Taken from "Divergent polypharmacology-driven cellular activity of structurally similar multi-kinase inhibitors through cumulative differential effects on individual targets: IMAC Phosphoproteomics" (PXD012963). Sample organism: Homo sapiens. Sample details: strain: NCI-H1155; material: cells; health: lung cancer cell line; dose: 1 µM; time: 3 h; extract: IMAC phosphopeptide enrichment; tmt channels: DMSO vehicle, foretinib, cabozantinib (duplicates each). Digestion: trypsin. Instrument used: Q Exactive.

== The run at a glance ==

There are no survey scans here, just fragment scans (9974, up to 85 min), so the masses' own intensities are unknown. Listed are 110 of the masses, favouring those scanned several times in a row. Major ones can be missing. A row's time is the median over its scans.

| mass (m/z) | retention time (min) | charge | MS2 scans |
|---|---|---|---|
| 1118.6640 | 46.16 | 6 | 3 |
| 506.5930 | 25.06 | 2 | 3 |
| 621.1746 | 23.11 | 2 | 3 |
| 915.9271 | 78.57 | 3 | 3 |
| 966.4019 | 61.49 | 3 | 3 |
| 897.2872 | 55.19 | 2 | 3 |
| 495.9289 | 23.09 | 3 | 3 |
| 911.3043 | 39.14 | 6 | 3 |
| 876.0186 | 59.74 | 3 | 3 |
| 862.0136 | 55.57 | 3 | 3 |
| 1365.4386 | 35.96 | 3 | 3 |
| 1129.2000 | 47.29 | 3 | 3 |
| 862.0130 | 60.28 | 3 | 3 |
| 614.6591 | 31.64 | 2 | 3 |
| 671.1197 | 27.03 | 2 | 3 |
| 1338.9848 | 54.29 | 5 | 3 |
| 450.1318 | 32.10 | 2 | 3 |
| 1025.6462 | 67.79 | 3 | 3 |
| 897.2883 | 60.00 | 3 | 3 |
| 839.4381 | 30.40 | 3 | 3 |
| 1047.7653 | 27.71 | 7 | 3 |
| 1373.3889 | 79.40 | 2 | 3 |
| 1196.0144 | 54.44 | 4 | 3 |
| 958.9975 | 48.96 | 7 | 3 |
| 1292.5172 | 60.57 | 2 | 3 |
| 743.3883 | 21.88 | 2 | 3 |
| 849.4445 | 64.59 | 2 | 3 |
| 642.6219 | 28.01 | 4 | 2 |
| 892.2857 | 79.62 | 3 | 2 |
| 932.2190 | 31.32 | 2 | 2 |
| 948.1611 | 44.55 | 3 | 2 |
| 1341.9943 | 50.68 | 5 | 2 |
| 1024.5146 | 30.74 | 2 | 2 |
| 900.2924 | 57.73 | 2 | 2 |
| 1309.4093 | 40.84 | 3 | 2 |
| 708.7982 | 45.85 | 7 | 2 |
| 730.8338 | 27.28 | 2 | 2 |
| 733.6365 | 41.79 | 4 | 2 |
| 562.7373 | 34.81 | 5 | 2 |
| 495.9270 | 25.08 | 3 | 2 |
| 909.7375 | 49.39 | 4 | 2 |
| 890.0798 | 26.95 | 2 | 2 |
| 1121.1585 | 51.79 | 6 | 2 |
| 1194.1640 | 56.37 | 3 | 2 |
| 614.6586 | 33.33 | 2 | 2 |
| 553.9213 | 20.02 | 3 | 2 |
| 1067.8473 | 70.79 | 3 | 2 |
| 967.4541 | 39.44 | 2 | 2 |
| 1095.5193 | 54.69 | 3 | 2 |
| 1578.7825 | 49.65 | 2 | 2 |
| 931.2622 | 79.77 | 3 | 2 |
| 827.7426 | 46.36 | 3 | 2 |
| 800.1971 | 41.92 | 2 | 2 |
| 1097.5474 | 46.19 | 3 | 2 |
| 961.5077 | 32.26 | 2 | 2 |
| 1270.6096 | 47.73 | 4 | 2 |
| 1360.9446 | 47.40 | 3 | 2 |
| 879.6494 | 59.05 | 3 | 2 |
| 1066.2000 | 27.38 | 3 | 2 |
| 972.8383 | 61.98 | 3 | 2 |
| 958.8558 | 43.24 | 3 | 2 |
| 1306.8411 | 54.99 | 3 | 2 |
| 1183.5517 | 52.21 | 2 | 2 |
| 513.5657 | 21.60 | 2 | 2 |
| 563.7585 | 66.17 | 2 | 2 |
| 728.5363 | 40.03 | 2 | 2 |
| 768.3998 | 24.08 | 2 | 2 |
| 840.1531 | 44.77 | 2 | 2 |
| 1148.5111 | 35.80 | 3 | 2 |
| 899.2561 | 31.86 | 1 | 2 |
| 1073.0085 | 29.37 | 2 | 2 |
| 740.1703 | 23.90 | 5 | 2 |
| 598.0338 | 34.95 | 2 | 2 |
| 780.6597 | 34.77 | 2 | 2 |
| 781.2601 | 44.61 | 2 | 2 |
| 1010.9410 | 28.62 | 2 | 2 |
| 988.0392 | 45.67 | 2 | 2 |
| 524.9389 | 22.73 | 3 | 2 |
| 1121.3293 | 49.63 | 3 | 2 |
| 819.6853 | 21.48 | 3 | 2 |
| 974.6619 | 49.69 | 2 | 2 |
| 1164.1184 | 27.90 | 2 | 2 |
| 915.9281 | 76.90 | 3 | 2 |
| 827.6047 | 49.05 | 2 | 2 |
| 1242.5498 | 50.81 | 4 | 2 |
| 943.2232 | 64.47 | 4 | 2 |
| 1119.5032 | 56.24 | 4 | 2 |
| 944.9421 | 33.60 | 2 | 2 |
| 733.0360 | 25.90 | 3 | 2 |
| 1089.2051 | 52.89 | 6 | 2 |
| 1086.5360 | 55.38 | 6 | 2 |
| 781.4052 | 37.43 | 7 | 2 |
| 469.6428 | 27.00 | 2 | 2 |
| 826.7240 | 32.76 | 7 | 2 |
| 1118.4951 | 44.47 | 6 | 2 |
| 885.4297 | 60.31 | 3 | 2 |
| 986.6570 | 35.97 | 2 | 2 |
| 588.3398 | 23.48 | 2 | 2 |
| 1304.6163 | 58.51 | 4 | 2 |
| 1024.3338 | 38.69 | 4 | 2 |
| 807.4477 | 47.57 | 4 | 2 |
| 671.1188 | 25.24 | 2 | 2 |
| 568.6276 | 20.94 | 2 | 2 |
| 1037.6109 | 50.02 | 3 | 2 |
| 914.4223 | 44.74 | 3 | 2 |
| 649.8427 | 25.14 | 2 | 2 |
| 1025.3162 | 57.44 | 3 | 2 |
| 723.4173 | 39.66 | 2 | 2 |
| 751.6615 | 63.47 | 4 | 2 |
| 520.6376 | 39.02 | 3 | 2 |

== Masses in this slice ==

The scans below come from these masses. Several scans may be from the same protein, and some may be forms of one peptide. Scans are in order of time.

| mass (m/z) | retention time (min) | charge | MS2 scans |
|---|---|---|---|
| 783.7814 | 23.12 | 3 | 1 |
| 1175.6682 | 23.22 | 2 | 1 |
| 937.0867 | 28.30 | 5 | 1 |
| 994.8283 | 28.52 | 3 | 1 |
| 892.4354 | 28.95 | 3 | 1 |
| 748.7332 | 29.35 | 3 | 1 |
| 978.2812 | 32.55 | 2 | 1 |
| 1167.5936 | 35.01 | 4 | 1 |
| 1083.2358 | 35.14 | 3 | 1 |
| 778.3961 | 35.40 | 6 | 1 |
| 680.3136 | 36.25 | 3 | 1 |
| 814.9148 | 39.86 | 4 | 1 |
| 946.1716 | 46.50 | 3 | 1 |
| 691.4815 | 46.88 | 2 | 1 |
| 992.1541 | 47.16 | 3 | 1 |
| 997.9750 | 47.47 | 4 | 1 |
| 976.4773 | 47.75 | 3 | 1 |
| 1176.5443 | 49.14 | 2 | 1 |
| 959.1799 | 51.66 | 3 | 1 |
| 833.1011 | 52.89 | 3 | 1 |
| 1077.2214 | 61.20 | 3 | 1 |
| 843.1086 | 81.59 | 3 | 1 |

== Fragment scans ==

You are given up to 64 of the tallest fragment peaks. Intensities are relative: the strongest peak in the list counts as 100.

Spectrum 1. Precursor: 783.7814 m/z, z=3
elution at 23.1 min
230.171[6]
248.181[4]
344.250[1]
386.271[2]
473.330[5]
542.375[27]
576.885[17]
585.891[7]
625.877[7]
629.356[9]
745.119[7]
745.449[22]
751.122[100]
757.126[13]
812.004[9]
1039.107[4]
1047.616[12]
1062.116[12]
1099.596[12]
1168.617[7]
Assignments: precursor-98^3 at 751.122, y5^2 at 542.375, y6-98^2 at 576.885, b8 at 1099.596, y10-98^2 at 812.004, b4 at 629.356, y6^2 at 625.877, b9-98 at 1168.617, cleaved tag at 230.171, y2 at 473.330, b1 at 386.271
Interpretation: [TMT6plex]-RAGDLLEDS[Phospho]PK[TMT6plex]RPK[TMT6plex]
Est. probability: 90%
Alternatives: n/a
From: Hepatoma-derived growth factor (HDGF, P51858)

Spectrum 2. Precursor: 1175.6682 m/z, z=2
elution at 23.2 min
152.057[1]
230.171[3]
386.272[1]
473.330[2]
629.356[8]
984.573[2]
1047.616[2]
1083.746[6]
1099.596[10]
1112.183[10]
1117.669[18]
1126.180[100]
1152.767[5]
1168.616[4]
Assignments: precursor-98^2 at 1126.180, b8 at 1099.596, b4 at 629.356, y5 at 1083.746, y6-98 at 1152.767, b9-98 at 1168.616, cleaved tag at 230.171, y2 at 473.330, b7 at 984.573, b1 at 386.272
Interpretation: [TMT6plex]-RAGDLLEDS[Phospho]PK[TMT6plex]RPK[TMT6plex] isolated at M+1
Est. probability: 90%
Alternatives: n/a
From: Hepatoma-derived growth factor (HDGF, P51858)

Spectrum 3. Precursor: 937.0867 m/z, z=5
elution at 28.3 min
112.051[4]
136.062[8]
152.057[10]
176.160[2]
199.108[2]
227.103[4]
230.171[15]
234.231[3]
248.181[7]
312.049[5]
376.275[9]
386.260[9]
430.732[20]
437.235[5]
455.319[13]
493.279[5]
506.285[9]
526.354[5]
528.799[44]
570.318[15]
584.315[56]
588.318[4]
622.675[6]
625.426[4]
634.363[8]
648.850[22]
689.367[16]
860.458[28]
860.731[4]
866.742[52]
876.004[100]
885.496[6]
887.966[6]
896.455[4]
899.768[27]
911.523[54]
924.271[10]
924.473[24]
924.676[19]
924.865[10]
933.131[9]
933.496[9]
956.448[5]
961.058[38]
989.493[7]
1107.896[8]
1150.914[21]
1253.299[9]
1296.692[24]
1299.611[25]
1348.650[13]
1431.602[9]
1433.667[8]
Assignments: y11^2 at 876.004, y12^2 at 911.523, y13^2 at 961.058, y5 at 860.458, y9 at 1296.692, y9^2 at 648.850, y5^2 at 430.732, b4 at 689.367, cleaved tag at 230.171, internal PK[TMT6plex] at 455.319, y1 at 376.275, y3 at 634.363, y6 at 989.493, b6 at 885.496, internal APK[TMT6plex] at 526.354, internal VAPK[TMT6plex] at 625.426, b3 at 588.318, internal EP at 227.103, internal TP at 199.108
Interpretation: [TMT6plex]-ETQTPVM[Oxidation]AQPK[TMT6plex]EDEEEDDDVVAPK[TMT6plex]PPIEPEEEK[TMT6plex]
Est. probability: 90%
Alternatives: n/a
From: Cytoplasmic dynein 1 intermediate chain 2 (DYNC1I2, Q13409)

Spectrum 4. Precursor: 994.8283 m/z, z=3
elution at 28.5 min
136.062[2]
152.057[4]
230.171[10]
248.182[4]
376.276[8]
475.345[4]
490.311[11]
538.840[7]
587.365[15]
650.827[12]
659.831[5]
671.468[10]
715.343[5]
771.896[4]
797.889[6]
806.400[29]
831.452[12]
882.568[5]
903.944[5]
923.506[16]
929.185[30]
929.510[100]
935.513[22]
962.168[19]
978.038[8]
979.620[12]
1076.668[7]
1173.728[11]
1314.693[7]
Assignments: y9^2 at 587.365, b10-98^2 at 650.827, y7 at 979.620, b6 at 831.452, y7^2 at 490.311, y9 at 1173.728, cleaved tag at 230.171, y4 at 671.468, y1 at 376.276, y8 at 1076.668, y8^2 at 538.840, y6 at 882.568, b11-98^2 at 715.343, y2 at 475.345, b12-98^2 at 771.896
Interpretation: [TMT6plex]-AGTRTDS[Phospho]REDEIS[Phospho]PPPPNPVVK[TMT6plex] isolated at M+2
Est. probability: 95%
Alternatives: n/a
From: cAMP-dependent protein kinase type I-alpha regulatory subunit (PRKAR1A, P10644)

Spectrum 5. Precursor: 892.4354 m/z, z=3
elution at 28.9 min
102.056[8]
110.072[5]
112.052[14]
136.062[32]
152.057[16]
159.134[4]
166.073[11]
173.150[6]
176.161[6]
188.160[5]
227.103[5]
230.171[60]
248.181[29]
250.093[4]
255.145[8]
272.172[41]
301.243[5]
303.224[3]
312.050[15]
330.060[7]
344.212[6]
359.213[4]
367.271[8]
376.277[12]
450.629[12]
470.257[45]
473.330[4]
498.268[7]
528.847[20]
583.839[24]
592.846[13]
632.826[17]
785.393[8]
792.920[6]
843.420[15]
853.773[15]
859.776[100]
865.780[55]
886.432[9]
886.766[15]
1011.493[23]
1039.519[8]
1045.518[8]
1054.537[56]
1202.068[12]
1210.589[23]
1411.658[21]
Assignments: precursor-98^3 at 859.776, cleaved tag at 230.171, y16^2 at 1054.537, b3-98 at 470.257, y2 at 272.172, b7-98^2 at 583.839, y8 at 1011.493, y12 at 1411.658, b7^2 at 632.826, precursor-17^3 at 886.766, precursor-18^3 at 886.432, y2-17 at 255.145, y6 at 785.393, E immonium at 102.056, y4 at 498.268, b1 at 344.212, internal EP at 227.103
Interpretation: [TMT6plex]-NGS[Phospho]PNK[TMT6plex]QPSSEPEWTPEPR
Est. probability: 90%
Alternatives: n/a
From: Protein PRRC2B (PRRC2B, Q5JSZ5)

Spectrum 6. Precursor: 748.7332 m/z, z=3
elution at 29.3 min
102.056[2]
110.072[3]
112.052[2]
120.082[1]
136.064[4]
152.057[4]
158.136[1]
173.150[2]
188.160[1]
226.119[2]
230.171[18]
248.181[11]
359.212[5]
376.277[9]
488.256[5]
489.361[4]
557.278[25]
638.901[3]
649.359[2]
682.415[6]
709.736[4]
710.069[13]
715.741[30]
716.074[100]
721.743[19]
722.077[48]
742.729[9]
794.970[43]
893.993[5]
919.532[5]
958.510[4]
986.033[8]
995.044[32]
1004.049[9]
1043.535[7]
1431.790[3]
Assignments: precursor-98^3+i at 716.074, y10^2 at 794.970, precursor-98^3 at 715.741, b3-98 at 557.278, cleaved tag at 230.171, precursor-17^3 at 742.729, y1 at 376.277, y8^2 at 682.415, b1 at 359.212, b2 at 488.256, y6 at 919.532, y2 at 489.361, y7^2 at 638.901, b8-98^2 at 649.359, E immonium at 102.056
Interpretation: [TMT6plex]-EES[Phospho]PQSK[TMT6plex]AETELK[TMT6plex] isolated at M+1
Est. probability: 99%
Alternatives: n/a
From: Protein 4.1 (EPB41, P11171)

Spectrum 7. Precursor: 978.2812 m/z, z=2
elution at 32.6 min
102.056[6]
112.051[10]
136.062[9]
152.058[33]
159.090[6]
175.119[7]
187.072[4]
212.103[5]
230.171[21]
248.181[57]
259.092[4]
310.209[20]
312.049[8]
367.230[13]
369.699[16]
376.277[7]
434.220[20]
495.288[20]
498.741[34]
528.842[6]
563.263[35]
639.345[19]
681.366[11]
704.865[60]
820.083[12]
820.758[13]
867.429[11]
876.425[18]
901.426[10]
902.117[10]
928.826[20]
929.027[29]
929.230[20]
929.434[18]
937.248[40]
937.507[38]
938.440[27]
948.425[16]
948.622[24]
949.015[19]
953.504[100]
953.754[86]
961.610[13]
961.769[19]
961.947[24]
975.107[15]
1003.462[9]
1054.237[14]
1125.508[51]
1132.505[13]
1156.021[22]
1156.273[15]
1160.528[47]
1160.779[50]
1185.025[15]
Assignments: none
Interpretation: no reliable match

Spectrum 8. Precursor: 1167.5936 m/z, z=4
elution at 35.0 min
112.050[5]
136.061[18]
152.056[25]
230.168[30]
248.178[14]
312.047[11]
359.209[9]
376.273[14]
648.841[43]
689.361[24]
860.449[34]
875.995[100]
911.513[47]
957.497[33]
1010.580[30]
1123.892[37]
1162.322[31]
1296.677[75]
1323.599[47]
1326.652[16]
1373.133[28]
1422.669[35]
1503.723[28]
Assignments: y11^2 at 875.995, y9 at 1296.677, b19^2 at 1323.599, y12^2 at 911.513, y9^2 at 648.841, b24^3 at 1123.892, b21^2 at 1422.669, y5 at 860.449, b13^2 at 957.497, cleaved tag at 230.168, y14^2 at 1010.580, b20^2 at 1373.133, b4 at 689.361, y1 at 376.273, b1 at 359.209
Interpretation: [TMT6plex]-ETQTPVMAQPK[TMT6plex]EDEEEDDDVVAPK[TMT6plex]PPIEPEEEK[TMT6plex] isolated at M+2
Est. probability: 90%
Alternatives: n/a
From: Cytoplasmic dynein 1 intermediate chain 2 (DYNC1I2, Q13409)

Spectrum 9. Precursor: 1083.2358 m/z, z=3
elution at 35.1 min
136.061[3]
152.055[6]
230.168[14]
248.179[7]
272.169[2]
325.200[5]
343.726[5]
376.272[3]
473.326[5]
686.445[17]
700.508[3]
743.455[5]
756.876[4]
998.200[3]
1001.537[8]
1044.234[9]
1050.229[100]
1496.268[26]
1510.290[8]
Assignments: y4 at 686.445, cleaved tag at 230.168, y13^2 at 1001.537, y2 at 473.326, y9^2 at 743.455, y4^2 at 343.726, b2 at 700.508, y1 at 376.272
Interpretation: [TMT6plex]-LK[TMT6plex]FS[Phospho]DDEEEEEVVK[TMT6plex]DGRPK[TMT6plex] isolated at M+2
Est. probability: 90%
Alternatives: n/a
From: Protein PRRC2B (PRRC2B, Q5JSZ5)

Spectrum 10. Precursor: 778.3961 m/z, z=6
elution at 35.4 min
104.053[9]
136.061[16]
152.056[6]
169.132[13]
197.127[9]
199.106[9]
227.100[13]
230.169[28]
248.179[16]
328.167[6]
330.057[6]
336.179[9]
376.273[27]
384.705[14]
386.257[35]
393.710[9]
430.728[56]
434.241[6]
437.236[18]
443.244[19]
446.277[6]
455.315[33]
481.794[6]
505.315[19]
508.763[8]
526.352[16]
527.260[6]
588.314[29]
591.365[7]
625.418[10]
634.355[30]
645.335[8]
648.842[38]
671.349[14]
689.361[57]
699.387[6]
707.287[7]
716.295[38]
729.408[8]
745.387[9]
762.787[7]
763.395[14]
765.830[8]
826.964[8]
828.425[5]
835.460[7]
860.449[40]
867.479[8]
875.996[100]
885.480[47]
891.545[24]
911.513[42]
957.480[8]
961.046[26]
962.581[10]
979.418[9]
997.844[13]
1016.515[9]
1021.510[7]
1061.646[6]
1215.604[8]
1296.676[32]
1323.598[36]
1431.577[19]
Relative to scan 3, the neutral mass is about 16.06 Da lighter. Shared peaks include scan 3's y3, y5, y5^2, y9, y9^2, y11^2, y12^2 and y13^2.
Assignments: y11^2 at 875.996, b4 at 689.361, y5^2 at 430.728, b6 at 885.480, y12^2 at 911.513, y5 at 860.449, y9^2 at 648.842, b19^2 at 1323.598, internal PK[TMT6plex] at 455.315, y9 at 1296.676, y3 at 634.355, b3 at 588.314, cleaved tag at 230.169, y1 at 376.273, y13^2 at 961.046, internal PK[TMT6plex]PPIE at 891.545, y2 at 505.315, internal PPIE at 437.236, internal APK[TMT6plex] at 526.352, y4 at 763.395, b4-18 at 671.349, internal EP at 227.100, internal PV-28 at 169.132, internal VAPK[TMT6plex] at 625.418, internal PV at 197.127, M immonium at 104.053, b7 at 1016.515, internal TP at 199.106, y4-18 at 745.387, b9 at 1215.604, b11^2 at 835.460, internal PVM at 328.167, internal PVMAQ at 527.260, internal PK[TMT6plex]EDE at 828.425
Interpretation: [TMT6plex]-ETQTPVMAQPK[TMT6plex]EDEEEDDDVVAPK[TMT6plex]PPIEPEEEK[TMT6plex]
Est. probability: 99%
Alternatives: n/a
From: Cytoplasmic dynein 1 intermediate chain 2 (DYNC1I2, Q13409)

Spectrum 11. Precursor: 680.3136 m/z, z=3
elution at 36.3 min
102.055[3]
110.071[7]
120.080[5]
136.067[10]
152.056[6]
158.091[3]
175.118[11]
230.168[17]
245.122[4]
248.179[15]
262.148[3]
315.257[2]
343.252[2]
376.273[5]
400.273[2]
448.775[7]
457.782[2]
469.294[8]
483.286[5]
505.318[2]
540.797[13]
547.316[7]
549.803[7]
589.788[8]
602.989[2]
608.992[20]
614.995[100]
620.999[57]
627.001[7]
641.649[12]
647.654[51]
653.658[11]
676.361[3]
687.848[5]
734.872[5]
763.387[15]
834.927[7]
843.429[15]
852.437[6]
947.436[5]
Assignments: precursor-98^3 at 647.654, cleaved tag at 230.168, y7 at 763.387, y1 at 175.118, b3-98 at 469.294, b9-98^2 at 589.788, b7-98^2 at 448.775, y5 at 547.316, y9-98 at 947.436, y13-98^2 at 687.848, y2-17 at 245.122, E immonium at 102.055, y2 at 262.148, y6 at 676.361, y1-17 at 158.091, b1 at 343.252, b2 at 400.273, a1 at 315.257
Interpretation: [TMT6plex]-LGS[Phospho]LSARS[Phospho]DSEATISR
Est. probability: 90%
Alternatives: [TMT6plex]-LGS[Phospho]LS[Phospho]ARSDSEATISR - 5%
From: Centrosomal protein of 170 kDa (CEP170, Q5SW79)

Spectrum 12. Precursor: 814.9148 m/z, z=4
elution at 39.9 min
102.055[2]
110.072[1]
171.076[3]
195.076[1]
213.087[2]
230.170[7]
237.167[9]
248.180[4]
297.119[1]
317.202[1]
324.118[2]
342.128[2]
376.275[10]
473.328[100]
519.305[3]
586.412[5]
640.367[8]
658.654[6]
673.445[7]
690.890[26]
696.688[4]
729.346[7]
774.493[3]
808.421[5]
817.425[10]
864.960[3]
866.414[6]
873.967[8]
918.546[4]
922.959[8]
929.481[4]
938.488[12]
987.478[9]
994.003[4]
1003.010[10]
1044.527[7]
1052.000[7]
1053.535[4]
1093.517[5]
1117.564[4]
Assignments: y2 at 473.328, y1 at 376.275, y2^2 at 237.167, b7^2 at 640.367, cleaved tag at 230.170, y4 at 673.445, y3 at 586.412, y7 at 918.546, y5 at 774.493, b5^2 at 519.305, E immonium at 102.055, b1 at 317.202
Interpretation: [TMT6plex]-SFSK[TMT6plex]EELM[Oxidation]SS[Phospho]DLEETAGSTSIPK[TMT6plex]
Est. probability: 35%
Alternatives: [TMT6plex]-SFSK[TMT6plex]EELM[Oxidation]S[Phospho]SDLEETAGSTSIPK[TMT6plex] - 30%; [TMT6plex]-SFSK[TMT6plex]EELM[Oxidation]SSDLEET[Phospho]AGSTSIPK[TMT6plex] - 20%
From: Nucleolar protein 56 (NOP56, O00567)

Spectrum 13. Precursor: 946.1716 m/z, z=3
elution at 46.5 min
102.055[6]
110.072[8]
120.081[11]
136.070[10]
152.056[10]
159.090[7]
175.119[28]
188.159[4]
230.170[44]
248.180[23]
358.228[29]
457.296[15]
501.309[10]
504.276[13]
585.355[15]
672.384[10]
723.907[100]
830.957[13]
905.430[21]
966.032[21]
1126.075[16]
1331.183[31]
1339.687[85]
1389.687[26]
Assignments: y11^2 at 723.907, cleaved tag at 230.170, b1 at 358.228, y1 at 175.119, y8 at 905.430, b2 at 457.296, b3 at 585.355, y4 at 504.276, y13^2 at 830.957, b4 at 672.384, E immonium at 102.055
Interpretation: [+229.1629]-QVQSLTC[+58.0055]EVDALK[+229.1629]GTNESLER
Est. probability: 90%
Alternatives: n/a
From: Vimentin (VIM, P08670)

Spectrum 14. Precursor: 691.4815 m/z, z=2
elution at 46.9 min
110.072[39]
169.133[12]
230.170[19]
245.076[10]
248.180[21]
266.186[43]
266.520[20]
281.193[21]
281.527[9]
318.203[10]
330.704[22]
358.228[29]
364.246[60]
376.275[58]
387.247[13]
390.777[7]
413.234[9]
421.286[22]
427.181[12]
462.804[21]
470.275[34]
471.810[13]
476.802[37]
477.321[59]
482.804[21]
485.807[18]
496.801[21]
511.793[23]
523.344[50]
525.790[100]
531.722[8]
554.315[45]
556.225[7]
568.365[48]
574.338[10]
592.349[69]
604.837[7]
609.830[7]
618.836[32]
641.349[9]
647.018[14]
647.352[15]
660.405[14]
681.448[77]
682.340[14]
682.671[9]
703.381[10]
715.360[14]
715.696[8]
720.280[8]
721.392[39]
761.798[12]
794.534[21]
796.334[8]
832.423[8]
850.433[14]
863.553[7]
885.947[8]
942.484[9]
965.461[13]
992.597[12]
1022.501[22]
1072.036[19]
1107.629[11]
Assignments: none
Interpretation: unknown

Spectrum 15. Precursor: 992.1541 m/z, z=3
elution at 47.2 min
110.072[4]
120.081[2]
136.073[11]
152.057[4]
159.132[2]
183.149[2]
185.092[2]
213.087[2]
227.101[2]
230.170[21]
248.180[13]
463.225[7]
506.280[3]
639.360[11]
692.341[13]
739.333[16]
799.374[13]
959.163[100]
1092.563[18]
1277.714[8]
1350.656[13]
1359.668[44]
Assignments: cleaved tag at 230.170, y7 at 739.333, y13-98^2 at 799.374, b4 at 692.341, b7^2 at 639.360, b7 at 1277.714, y5 at 463.225, b2 at 506.280, F immonium at 120.081
Interpretation: [TMT6plex]-FEADLK[TMT6plex]DK[TMT6plex]MEGS[Phospho]DFESSGGR isolated at M+2
Est. probability: 90%
Alternatives: n/a
From: Inhibitor of growth protein 5 (ING5, Q8WYH8)

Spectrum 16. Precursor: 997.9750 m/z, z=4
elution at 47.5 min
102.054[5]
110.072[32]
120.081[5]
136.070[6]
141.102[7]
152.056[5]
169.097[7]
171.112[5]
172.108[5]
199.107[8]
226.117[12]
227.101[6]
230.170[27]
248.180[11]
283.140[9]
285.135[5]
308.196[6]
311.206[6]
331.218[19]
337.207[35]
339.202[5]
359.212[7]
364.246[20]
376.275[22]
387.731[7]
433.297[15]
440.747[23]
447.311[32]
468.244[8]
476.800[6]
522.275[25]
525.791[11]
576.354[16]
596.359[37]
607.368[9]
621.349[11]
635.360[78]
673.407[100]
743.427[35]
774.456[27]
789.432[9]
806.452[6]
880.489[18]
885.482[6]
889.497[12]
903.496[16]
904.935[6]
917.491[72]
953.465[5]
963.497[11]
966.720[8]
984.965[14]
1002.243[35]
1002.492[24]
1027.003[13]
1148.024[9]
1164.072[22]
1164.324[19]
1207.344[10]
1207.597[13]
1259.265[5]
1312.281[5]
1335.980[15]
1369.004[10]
Assignments: y4 at 673.407, b3 at 635.360, b6 at 917.491, y4^2 at 337.207, y2 at 447.311, y5 at 774.456, cleaved tag at 230.170, b2 at 522.275, y1 at 376.275, a1 at 331.218, y6 at 903.496, y3 at 576.354, internal QP at 226.117, a6 at 889.497, y10^2 at 621.349, a3 at 607.368, internal PGQ at 283.140, b5 at 789.432, internal PAGLE at 468.244, internal PT at 199.107, y5^2 at 387.731, internal PA at 169.097, b1 at 359.212, internal PA-28 at 141.102, y6-18 at 885.482, internal EP at 227.101, internal PPL at 308.196, internal PAGL at 339.202, internal GL at 171.112, E immonium at 102.054
Interpretation: [TMT6plex]-EYIPGQPPLS[Phospho]QSSDSS[Phospho]PTRNSEPAGLETPEAK[TMT6plex] isolated at M+1
Est. probability: 15%
Alternatives: [TMT6plex]-EYIPGQPPLSQSS[Phospho]DSS[Phospho]PTRNSEPAGLETPEAK[TMT6plex] isolated at M+1 - 15%; [TMT6plex]-EYIPGQPPLSQS[Phospho]SDSS[Phospho]PTRNSEPAGLETPEAK[TMT6plex] isolated at M+1 - 15%; [TMT6plex]-EYIPGQPPLSQSSDS[Phospho]S[Phospho]PTRNSEPAGLETPEAK[TMT6plex] isolated at M+1 - 10%
From: Bifunctional glutamate/proline--tRNA ligase (EPRS1, P07814), if the peptide is right

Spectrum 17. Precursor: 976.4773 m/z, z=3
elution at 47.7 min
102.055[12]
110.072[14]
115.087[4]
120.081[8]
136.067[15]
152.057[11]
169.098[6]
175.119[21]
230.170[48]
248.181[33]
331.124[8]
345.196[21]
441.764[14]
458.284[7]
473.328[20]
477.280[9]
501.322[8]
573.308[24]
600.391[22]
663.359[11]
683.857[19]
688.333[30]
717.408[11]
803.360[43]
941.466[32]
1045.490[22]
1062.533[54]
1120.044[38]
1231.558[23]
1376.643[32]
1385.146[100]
Assignments: cleaved tag at 230.170, b5 at 803.360, b4 at 688.333, b3 at 573.308, b9 at 1231.558, b7 at 1045.490, b1 at 345.196, y1 at 175.119, E immonium at 102.055, y6 at 663.359, F immonium at 120.081, b2 at 458.284
Interpretation: [+229.1629]-DIDDDLEGEVTEEC[+58.0055]GK[+229.1629]FGAVNR
Est. probability: 90%
Alternatives: n/a
From: Poly(U)-binding-splicing factor PUF60 (PUF60, Q9UHX1)

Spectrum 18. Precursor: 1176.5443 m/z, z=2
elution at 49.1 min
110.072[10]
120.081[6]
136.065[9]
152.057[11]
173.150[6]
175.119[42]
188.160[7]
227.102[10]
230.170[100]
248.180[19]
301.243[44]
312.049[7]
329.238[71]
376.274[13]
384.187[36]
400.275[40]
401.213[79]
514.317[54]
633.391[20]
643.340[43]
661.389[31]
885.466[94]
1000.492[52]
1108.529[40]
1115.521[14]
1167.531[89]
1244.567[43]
Assignments: cleaved tag at 230.170, y7 at 885.466, precursor-18^2 at 1167.531, y3 at 401.213, b1 at 329.238, b3 at 514.317, y8 at 1000.492, a1 at 301.243, y5 at 643.340, y10 at 1244.567, y1 at 175.119, b8 at 1108.529, b2 at 400.275, y3-17 at 384.187, b4 at 661.389, a4 at 633.391, y9 at 1115.521, internal EP at 227.102, F immonium at 120.081
Interpretation: [TMT6plex]-VANFSNMDEDDIELEPER
Est. probability: 99%
Alternatives: n/a
From: Chromodomain-helicase-DNA-binding protein 1 (CHD1, O14646)

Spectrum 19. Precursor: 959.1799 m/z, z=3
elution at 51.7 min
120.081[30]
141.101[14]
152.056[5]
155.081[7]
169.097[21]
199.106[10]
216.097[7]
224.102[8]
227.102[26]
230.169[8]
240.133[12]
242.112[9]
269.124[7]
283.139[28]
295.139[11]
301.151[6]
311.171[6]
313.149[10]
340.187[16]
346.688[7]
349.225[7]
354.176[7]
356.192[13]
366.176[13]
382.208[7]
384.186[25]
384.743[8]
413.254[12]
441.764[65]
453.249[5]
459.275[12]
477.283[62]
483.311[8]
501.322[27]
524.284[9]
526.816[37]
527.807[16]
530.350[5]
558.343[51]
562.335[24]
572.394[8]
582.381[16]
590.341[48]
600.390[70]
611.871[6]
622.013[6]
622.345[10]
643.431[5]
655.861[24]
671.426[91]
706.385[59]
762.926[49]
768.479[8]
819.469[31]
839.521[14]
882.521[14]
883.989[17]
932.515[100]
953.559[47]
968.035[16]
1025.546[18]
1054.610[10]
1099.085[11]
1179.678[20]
Assignments: b4 at 600.390, b9 at 953.559, b3 at 501.322, b4-18 at 582.381, b8 at 882.521, b3-18 at 483.311, cleaved tag at 230.169, b6 at 768.479, a4 at 572.394
Interpretation: [TMT6plex]-LASVPAGGAVAVSAAPGSAAPAAGSAPAAAEE
Est. probability: 60%
Alternatives: n/a
From: Large ribosomal subunit protein P2 (RPLP2, P05387), if the peptide is right

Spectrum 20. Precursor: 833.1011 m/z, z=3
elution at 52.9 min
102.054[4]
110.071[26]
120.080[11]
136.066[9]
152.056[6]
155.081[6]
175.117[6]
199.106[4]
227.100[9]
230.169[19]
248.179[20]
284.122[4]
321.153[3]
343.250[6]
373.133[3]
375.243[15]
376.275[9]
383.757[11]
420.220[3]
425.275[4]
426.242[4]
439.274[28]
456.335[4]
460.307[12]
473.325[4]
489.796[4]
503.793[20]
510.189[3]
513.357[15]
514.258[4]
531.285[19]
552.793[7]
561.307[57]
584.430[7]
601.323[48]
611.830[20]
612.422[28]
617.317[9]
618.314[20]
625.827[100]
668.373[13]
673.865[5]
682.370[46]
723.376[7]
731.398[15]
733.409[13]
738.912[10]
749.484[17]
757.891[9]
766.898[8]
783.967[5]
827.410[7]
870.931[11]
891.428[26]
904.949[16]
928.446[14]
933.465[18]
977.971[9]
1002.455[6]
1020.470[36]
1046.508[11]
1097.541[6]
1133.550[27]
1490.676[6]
Assignments: b9^2 at 625.827, b8^2 at 561.307, b10^2 at 682.370, b4 at 612.422, b6^2 at 439.274, H immonium at 110.071, y6 at 618.314, b7^2 at 503.793, cleaved tag at 230.169, y5 at 531.285, b5 at 749.484, b3 at 513.357, y7 at 731.398, b5^2 at 375.243, b11^2 at 738.912, b9-17^2 at 617.317, precursor-17^3 at 827.410, a4 at 584.430, b8-17^2 at 552.793, y1 at 175.117, b1 at 343.250, y5-17 at 514.258, E immonium at 102.054, b2 at 456.335, internal HQED at 510.189, internal QED at 373.133
Interpretation: [+229.1629]-IIGVHQEDELLEC[+58.0055]LSPATSR
Est. probability: 90%
Alternatives: n/a
From: Ubiquitin carboxyl-terminal hydrolase 7 (USP7, Q93009)

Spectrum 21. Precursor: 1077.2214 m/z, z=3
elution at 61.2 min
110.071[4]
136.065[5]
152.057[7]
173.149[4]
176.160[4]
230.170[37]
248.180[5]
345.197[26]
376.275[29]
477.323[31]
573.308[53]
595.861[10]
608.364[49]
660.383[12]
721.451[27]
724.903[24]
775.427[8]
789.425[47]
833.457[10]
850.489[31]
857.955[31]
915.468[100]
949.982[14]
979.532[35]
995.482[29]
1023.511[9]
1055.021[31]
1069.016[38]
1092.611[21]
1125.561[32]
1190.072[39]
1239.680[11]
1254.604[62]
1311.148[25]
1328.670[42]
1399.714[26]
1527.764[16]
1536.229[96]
Assignments: b11^2 at 915.468, b3 at 573.308, y3 at 608.364, b9^2 at 789.425, y15-18^2 at 1190.072, cleaved tag at 230.170, y6 at 979.532, y2 at 477.323, b10^2 at 857.955, y5 at 850.489, y1 at 376.275, y4 at 721.451, b1 at 345.197, b8^2 at 724.903, y7 at 1092.611, b7^2 at 660.383, y8 at 1239.680, b6^2 at 595.861, b5 at 833.457, H immonium at 110.071
Interpretation: [+229.1629]-DIDFLK[+229.1629]EEEHDC[+58.0055]FLEEIMTK[+229.1629]
Est. probability: 90%
Alternatives: n/a
From: Inosine-5'-monophosphate dehydrogenase 2 (IMPDH2, P12268)

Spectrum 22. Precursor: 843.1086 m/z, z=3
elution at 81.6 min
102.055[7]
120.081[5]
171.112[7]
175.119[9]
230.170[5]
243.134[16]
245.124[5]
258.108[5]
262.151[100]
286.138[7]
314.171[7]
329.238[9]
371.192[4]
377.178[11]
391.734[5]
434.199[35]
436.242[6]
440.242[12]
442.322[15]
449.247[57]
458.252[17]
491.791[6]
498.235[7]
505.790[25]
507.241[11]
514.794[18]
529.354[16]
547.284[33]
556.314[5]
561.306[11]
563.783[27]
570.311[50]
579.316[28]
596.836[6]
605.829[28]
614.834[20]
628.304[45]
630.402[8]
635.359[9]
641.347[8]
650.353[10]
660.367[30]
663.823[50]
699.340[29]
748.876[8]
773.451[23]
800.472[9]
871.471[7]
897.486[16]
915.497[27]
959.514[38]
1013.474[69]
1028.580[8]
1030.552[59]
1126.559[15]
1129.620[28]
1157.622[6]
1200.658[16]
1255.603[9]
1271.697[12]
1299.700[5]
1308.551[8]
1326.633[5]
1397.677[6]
Assignments: y2 at 262.151, b7 at 1013.474, y10 at 1030.552, y9 at 959.514, y4 at 434.199, y5 at 547.284, y6 at 660.367, y11 at 1129.620, b7-98 at 915.497, y7 at 773.451, y12 at 1200.658, b3 at 529.354, internal LE at 243.134, b8 at 1126.559, b2 at 442.322, y13 at 1271.697, y3 at 377.178, y1 at 175.119, b9 at 1255.603, b1 at 329.238, b6-98 at 800.472, b8-98 at 1028.580, b4 at 630.402, E immonium at 102.055, internal AV at 171.112, internal VAD at 286.138, internal LEA at 314.171, b9-98 at 1157.622, b11 at 1397.677, b10 at 1326.633, y2-17 at 245.124, b11-98 at 1299.700, y11-18^2 at 556.314, internal ADA at 258.108, cleaved tag at 230.170, internal EAAV at 371.192
Interpretation: [TMT6plex]-VLSTS[Phospho]TDLEAAVADALLLGDSR isolated at M+1
Est. probability: 90%
Alternatives: n/a

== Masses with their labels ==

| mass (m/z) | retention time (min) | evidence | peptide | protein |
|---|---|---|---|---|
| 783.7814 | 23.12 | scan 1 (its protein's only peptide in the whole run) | [TMT6plex]-RAGDLLEDS[Phospho]PK[TMT6plex]RPK[TMT6plex] | HDGF (rests on one peptide) |
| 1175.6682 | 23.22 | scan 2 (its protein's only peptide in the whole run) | [TMT6plex]-RAGDLLEDS[Phospho]PK[TMT6plex]RPK[TMT6plex] isolated at M+1 | HDGF (rests on one peptide) |
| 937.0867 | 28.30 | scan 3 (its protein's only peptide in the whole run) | [TMT6plex]-ETQTPVM[Oxidation]AQPK[TMT6plex]EDEEEDDDVVAPK[TMT6plex]PPIEPEEEK[TMT6plex] | DYNC1I2 (rests on one peptide) |
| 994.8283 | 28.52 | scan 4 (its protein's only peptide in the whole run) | [TMT6plex]-AGTRTDS[Phospho]REDEIS[Phospho]PPPPNPVVK[TMT6plex] isolated at M+2 | PRKAR1A (rests on one peptide) |
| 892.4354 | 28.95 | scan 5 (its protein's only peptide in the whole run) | [TMT6plex]-NGS[Phospho]PNK[TMT6plex]QPSSEPEWTPEPR | PRRC2B (rests on one peptide) |
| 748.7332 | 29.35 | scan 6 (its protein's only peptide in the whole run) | [TMT6plex]-EES[Phospho]PQSK[TMT6plex]AETELK[TMT6plex] isolated at M+1 | EPB41 (rests on one peptide) |
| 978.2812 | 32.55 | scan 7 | unassigned | - |
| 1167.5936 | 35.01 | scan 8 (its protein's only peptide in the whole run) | [TMT6plex]-ETQTPVMAQPK[TMT6plex]EDEEEDDDVVAPK[TMT6plex]PPIEPEEEK[TMT6plex] isolated at M+2 | DYNC1I2 (rests on one peptide) |
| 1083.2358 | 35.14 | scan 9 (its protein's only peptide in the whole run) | [TMT6plex]-LK[TMT6plex]FS[Phospho]DDEEEEEVVK[TMT6plex]DGRPK[TMT6plex] isolated at M+2 | PRRC2B (rests on one peptide) |
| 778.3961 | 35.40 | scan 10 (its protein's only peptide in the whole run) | [TMT6plex]-ETQTPVMAQPK[TMT6plex]EDEEEDDDVVAPK[TMT6plex]PPIEPEEEK[TMT6plex] | DYNC1I2 (rests on one peptide) |
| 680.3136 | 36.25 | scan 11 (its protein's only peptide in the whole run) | [TMT6plex]-LGS[Phospho]LSARS[Phospho]DSEATISR (site uncertain) | CEP170 (rests on one peptide) |
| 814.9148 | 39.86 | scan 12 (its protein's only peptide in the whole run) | [TMT6plex]-SFSK[TMT6plex]EELM[Oxidation]SS[Phospho]DLEETAGSTSIPK[TMT6plex] (site uncertain) | NOP56 (rests on one peptide) |
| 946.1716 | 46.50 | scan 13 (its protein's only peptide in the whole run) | [+229.1629]-QVQSLTC[+58.0055]EVDALK[+229.1629]GTNESLER | VIM (rests on one peptide) |
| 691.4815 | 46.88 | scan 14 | unassigned | - |
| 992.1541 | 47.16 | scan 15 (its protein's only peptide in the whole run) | [TMT6plex]-FEADLK[TMT6plex]DK[TMT6plex]MEGS[Phospho]DFESSGGR isolated at M+2 | ING5 (rests on one peptide) |
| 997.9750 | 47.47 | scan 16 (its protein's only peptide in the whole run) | [TMT6plex]-EYIPGQPPLS[Phospho]QSSDSS[Phospho]PTRNSEPAGLETPEAK[TMT6plex] isolated at M+1 (only a guess) | EPRS1, if the peptide is right (rests on one peptide) |
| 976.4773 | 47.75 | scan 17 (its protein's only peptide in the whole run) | [+229.1629]-DIDDDLEGEVTEEC[+58.0055]GK[+229.1629]FGAVNR | PUF60 (rests on one peptide) |
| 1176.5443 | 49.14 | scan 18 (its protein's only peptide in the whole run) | [TMT6plex]-VANFSNMDEDDIELEPER | CHD1 (rests on one peptide) |
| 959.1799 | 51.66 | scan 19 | [TMT6plex]-LASVPAGGAVAVSAAPGSAAPAAGSAPAAAEE (uncertain) | RPLP2, if the peptide is right |
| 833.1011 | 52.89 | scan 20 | [+229.1629]-IIGVHQEDELLEC[+58.0055]LSPATSR | USP7 |
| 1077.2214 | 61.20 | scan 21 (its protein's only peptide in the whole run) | [+229.1629]-DIDFLK[+229.1629]EEEHDC[+58.0055]FLEEIMTK[+229.1629] | IMPDH2 (rests on one peptide) |
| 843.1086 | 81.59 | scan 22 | [TMT6plex]-VLSTS[Phospho]TDLEAAVADALLLGDSR isolated at M+1 | - |

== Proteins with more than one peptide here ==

- Scans 5 and 9: 2 peptides of Protein PRRC2B (PRRC2B, Q5JSZ5). These scans cover residues 385-403 and 905-923 of its 2229 residues.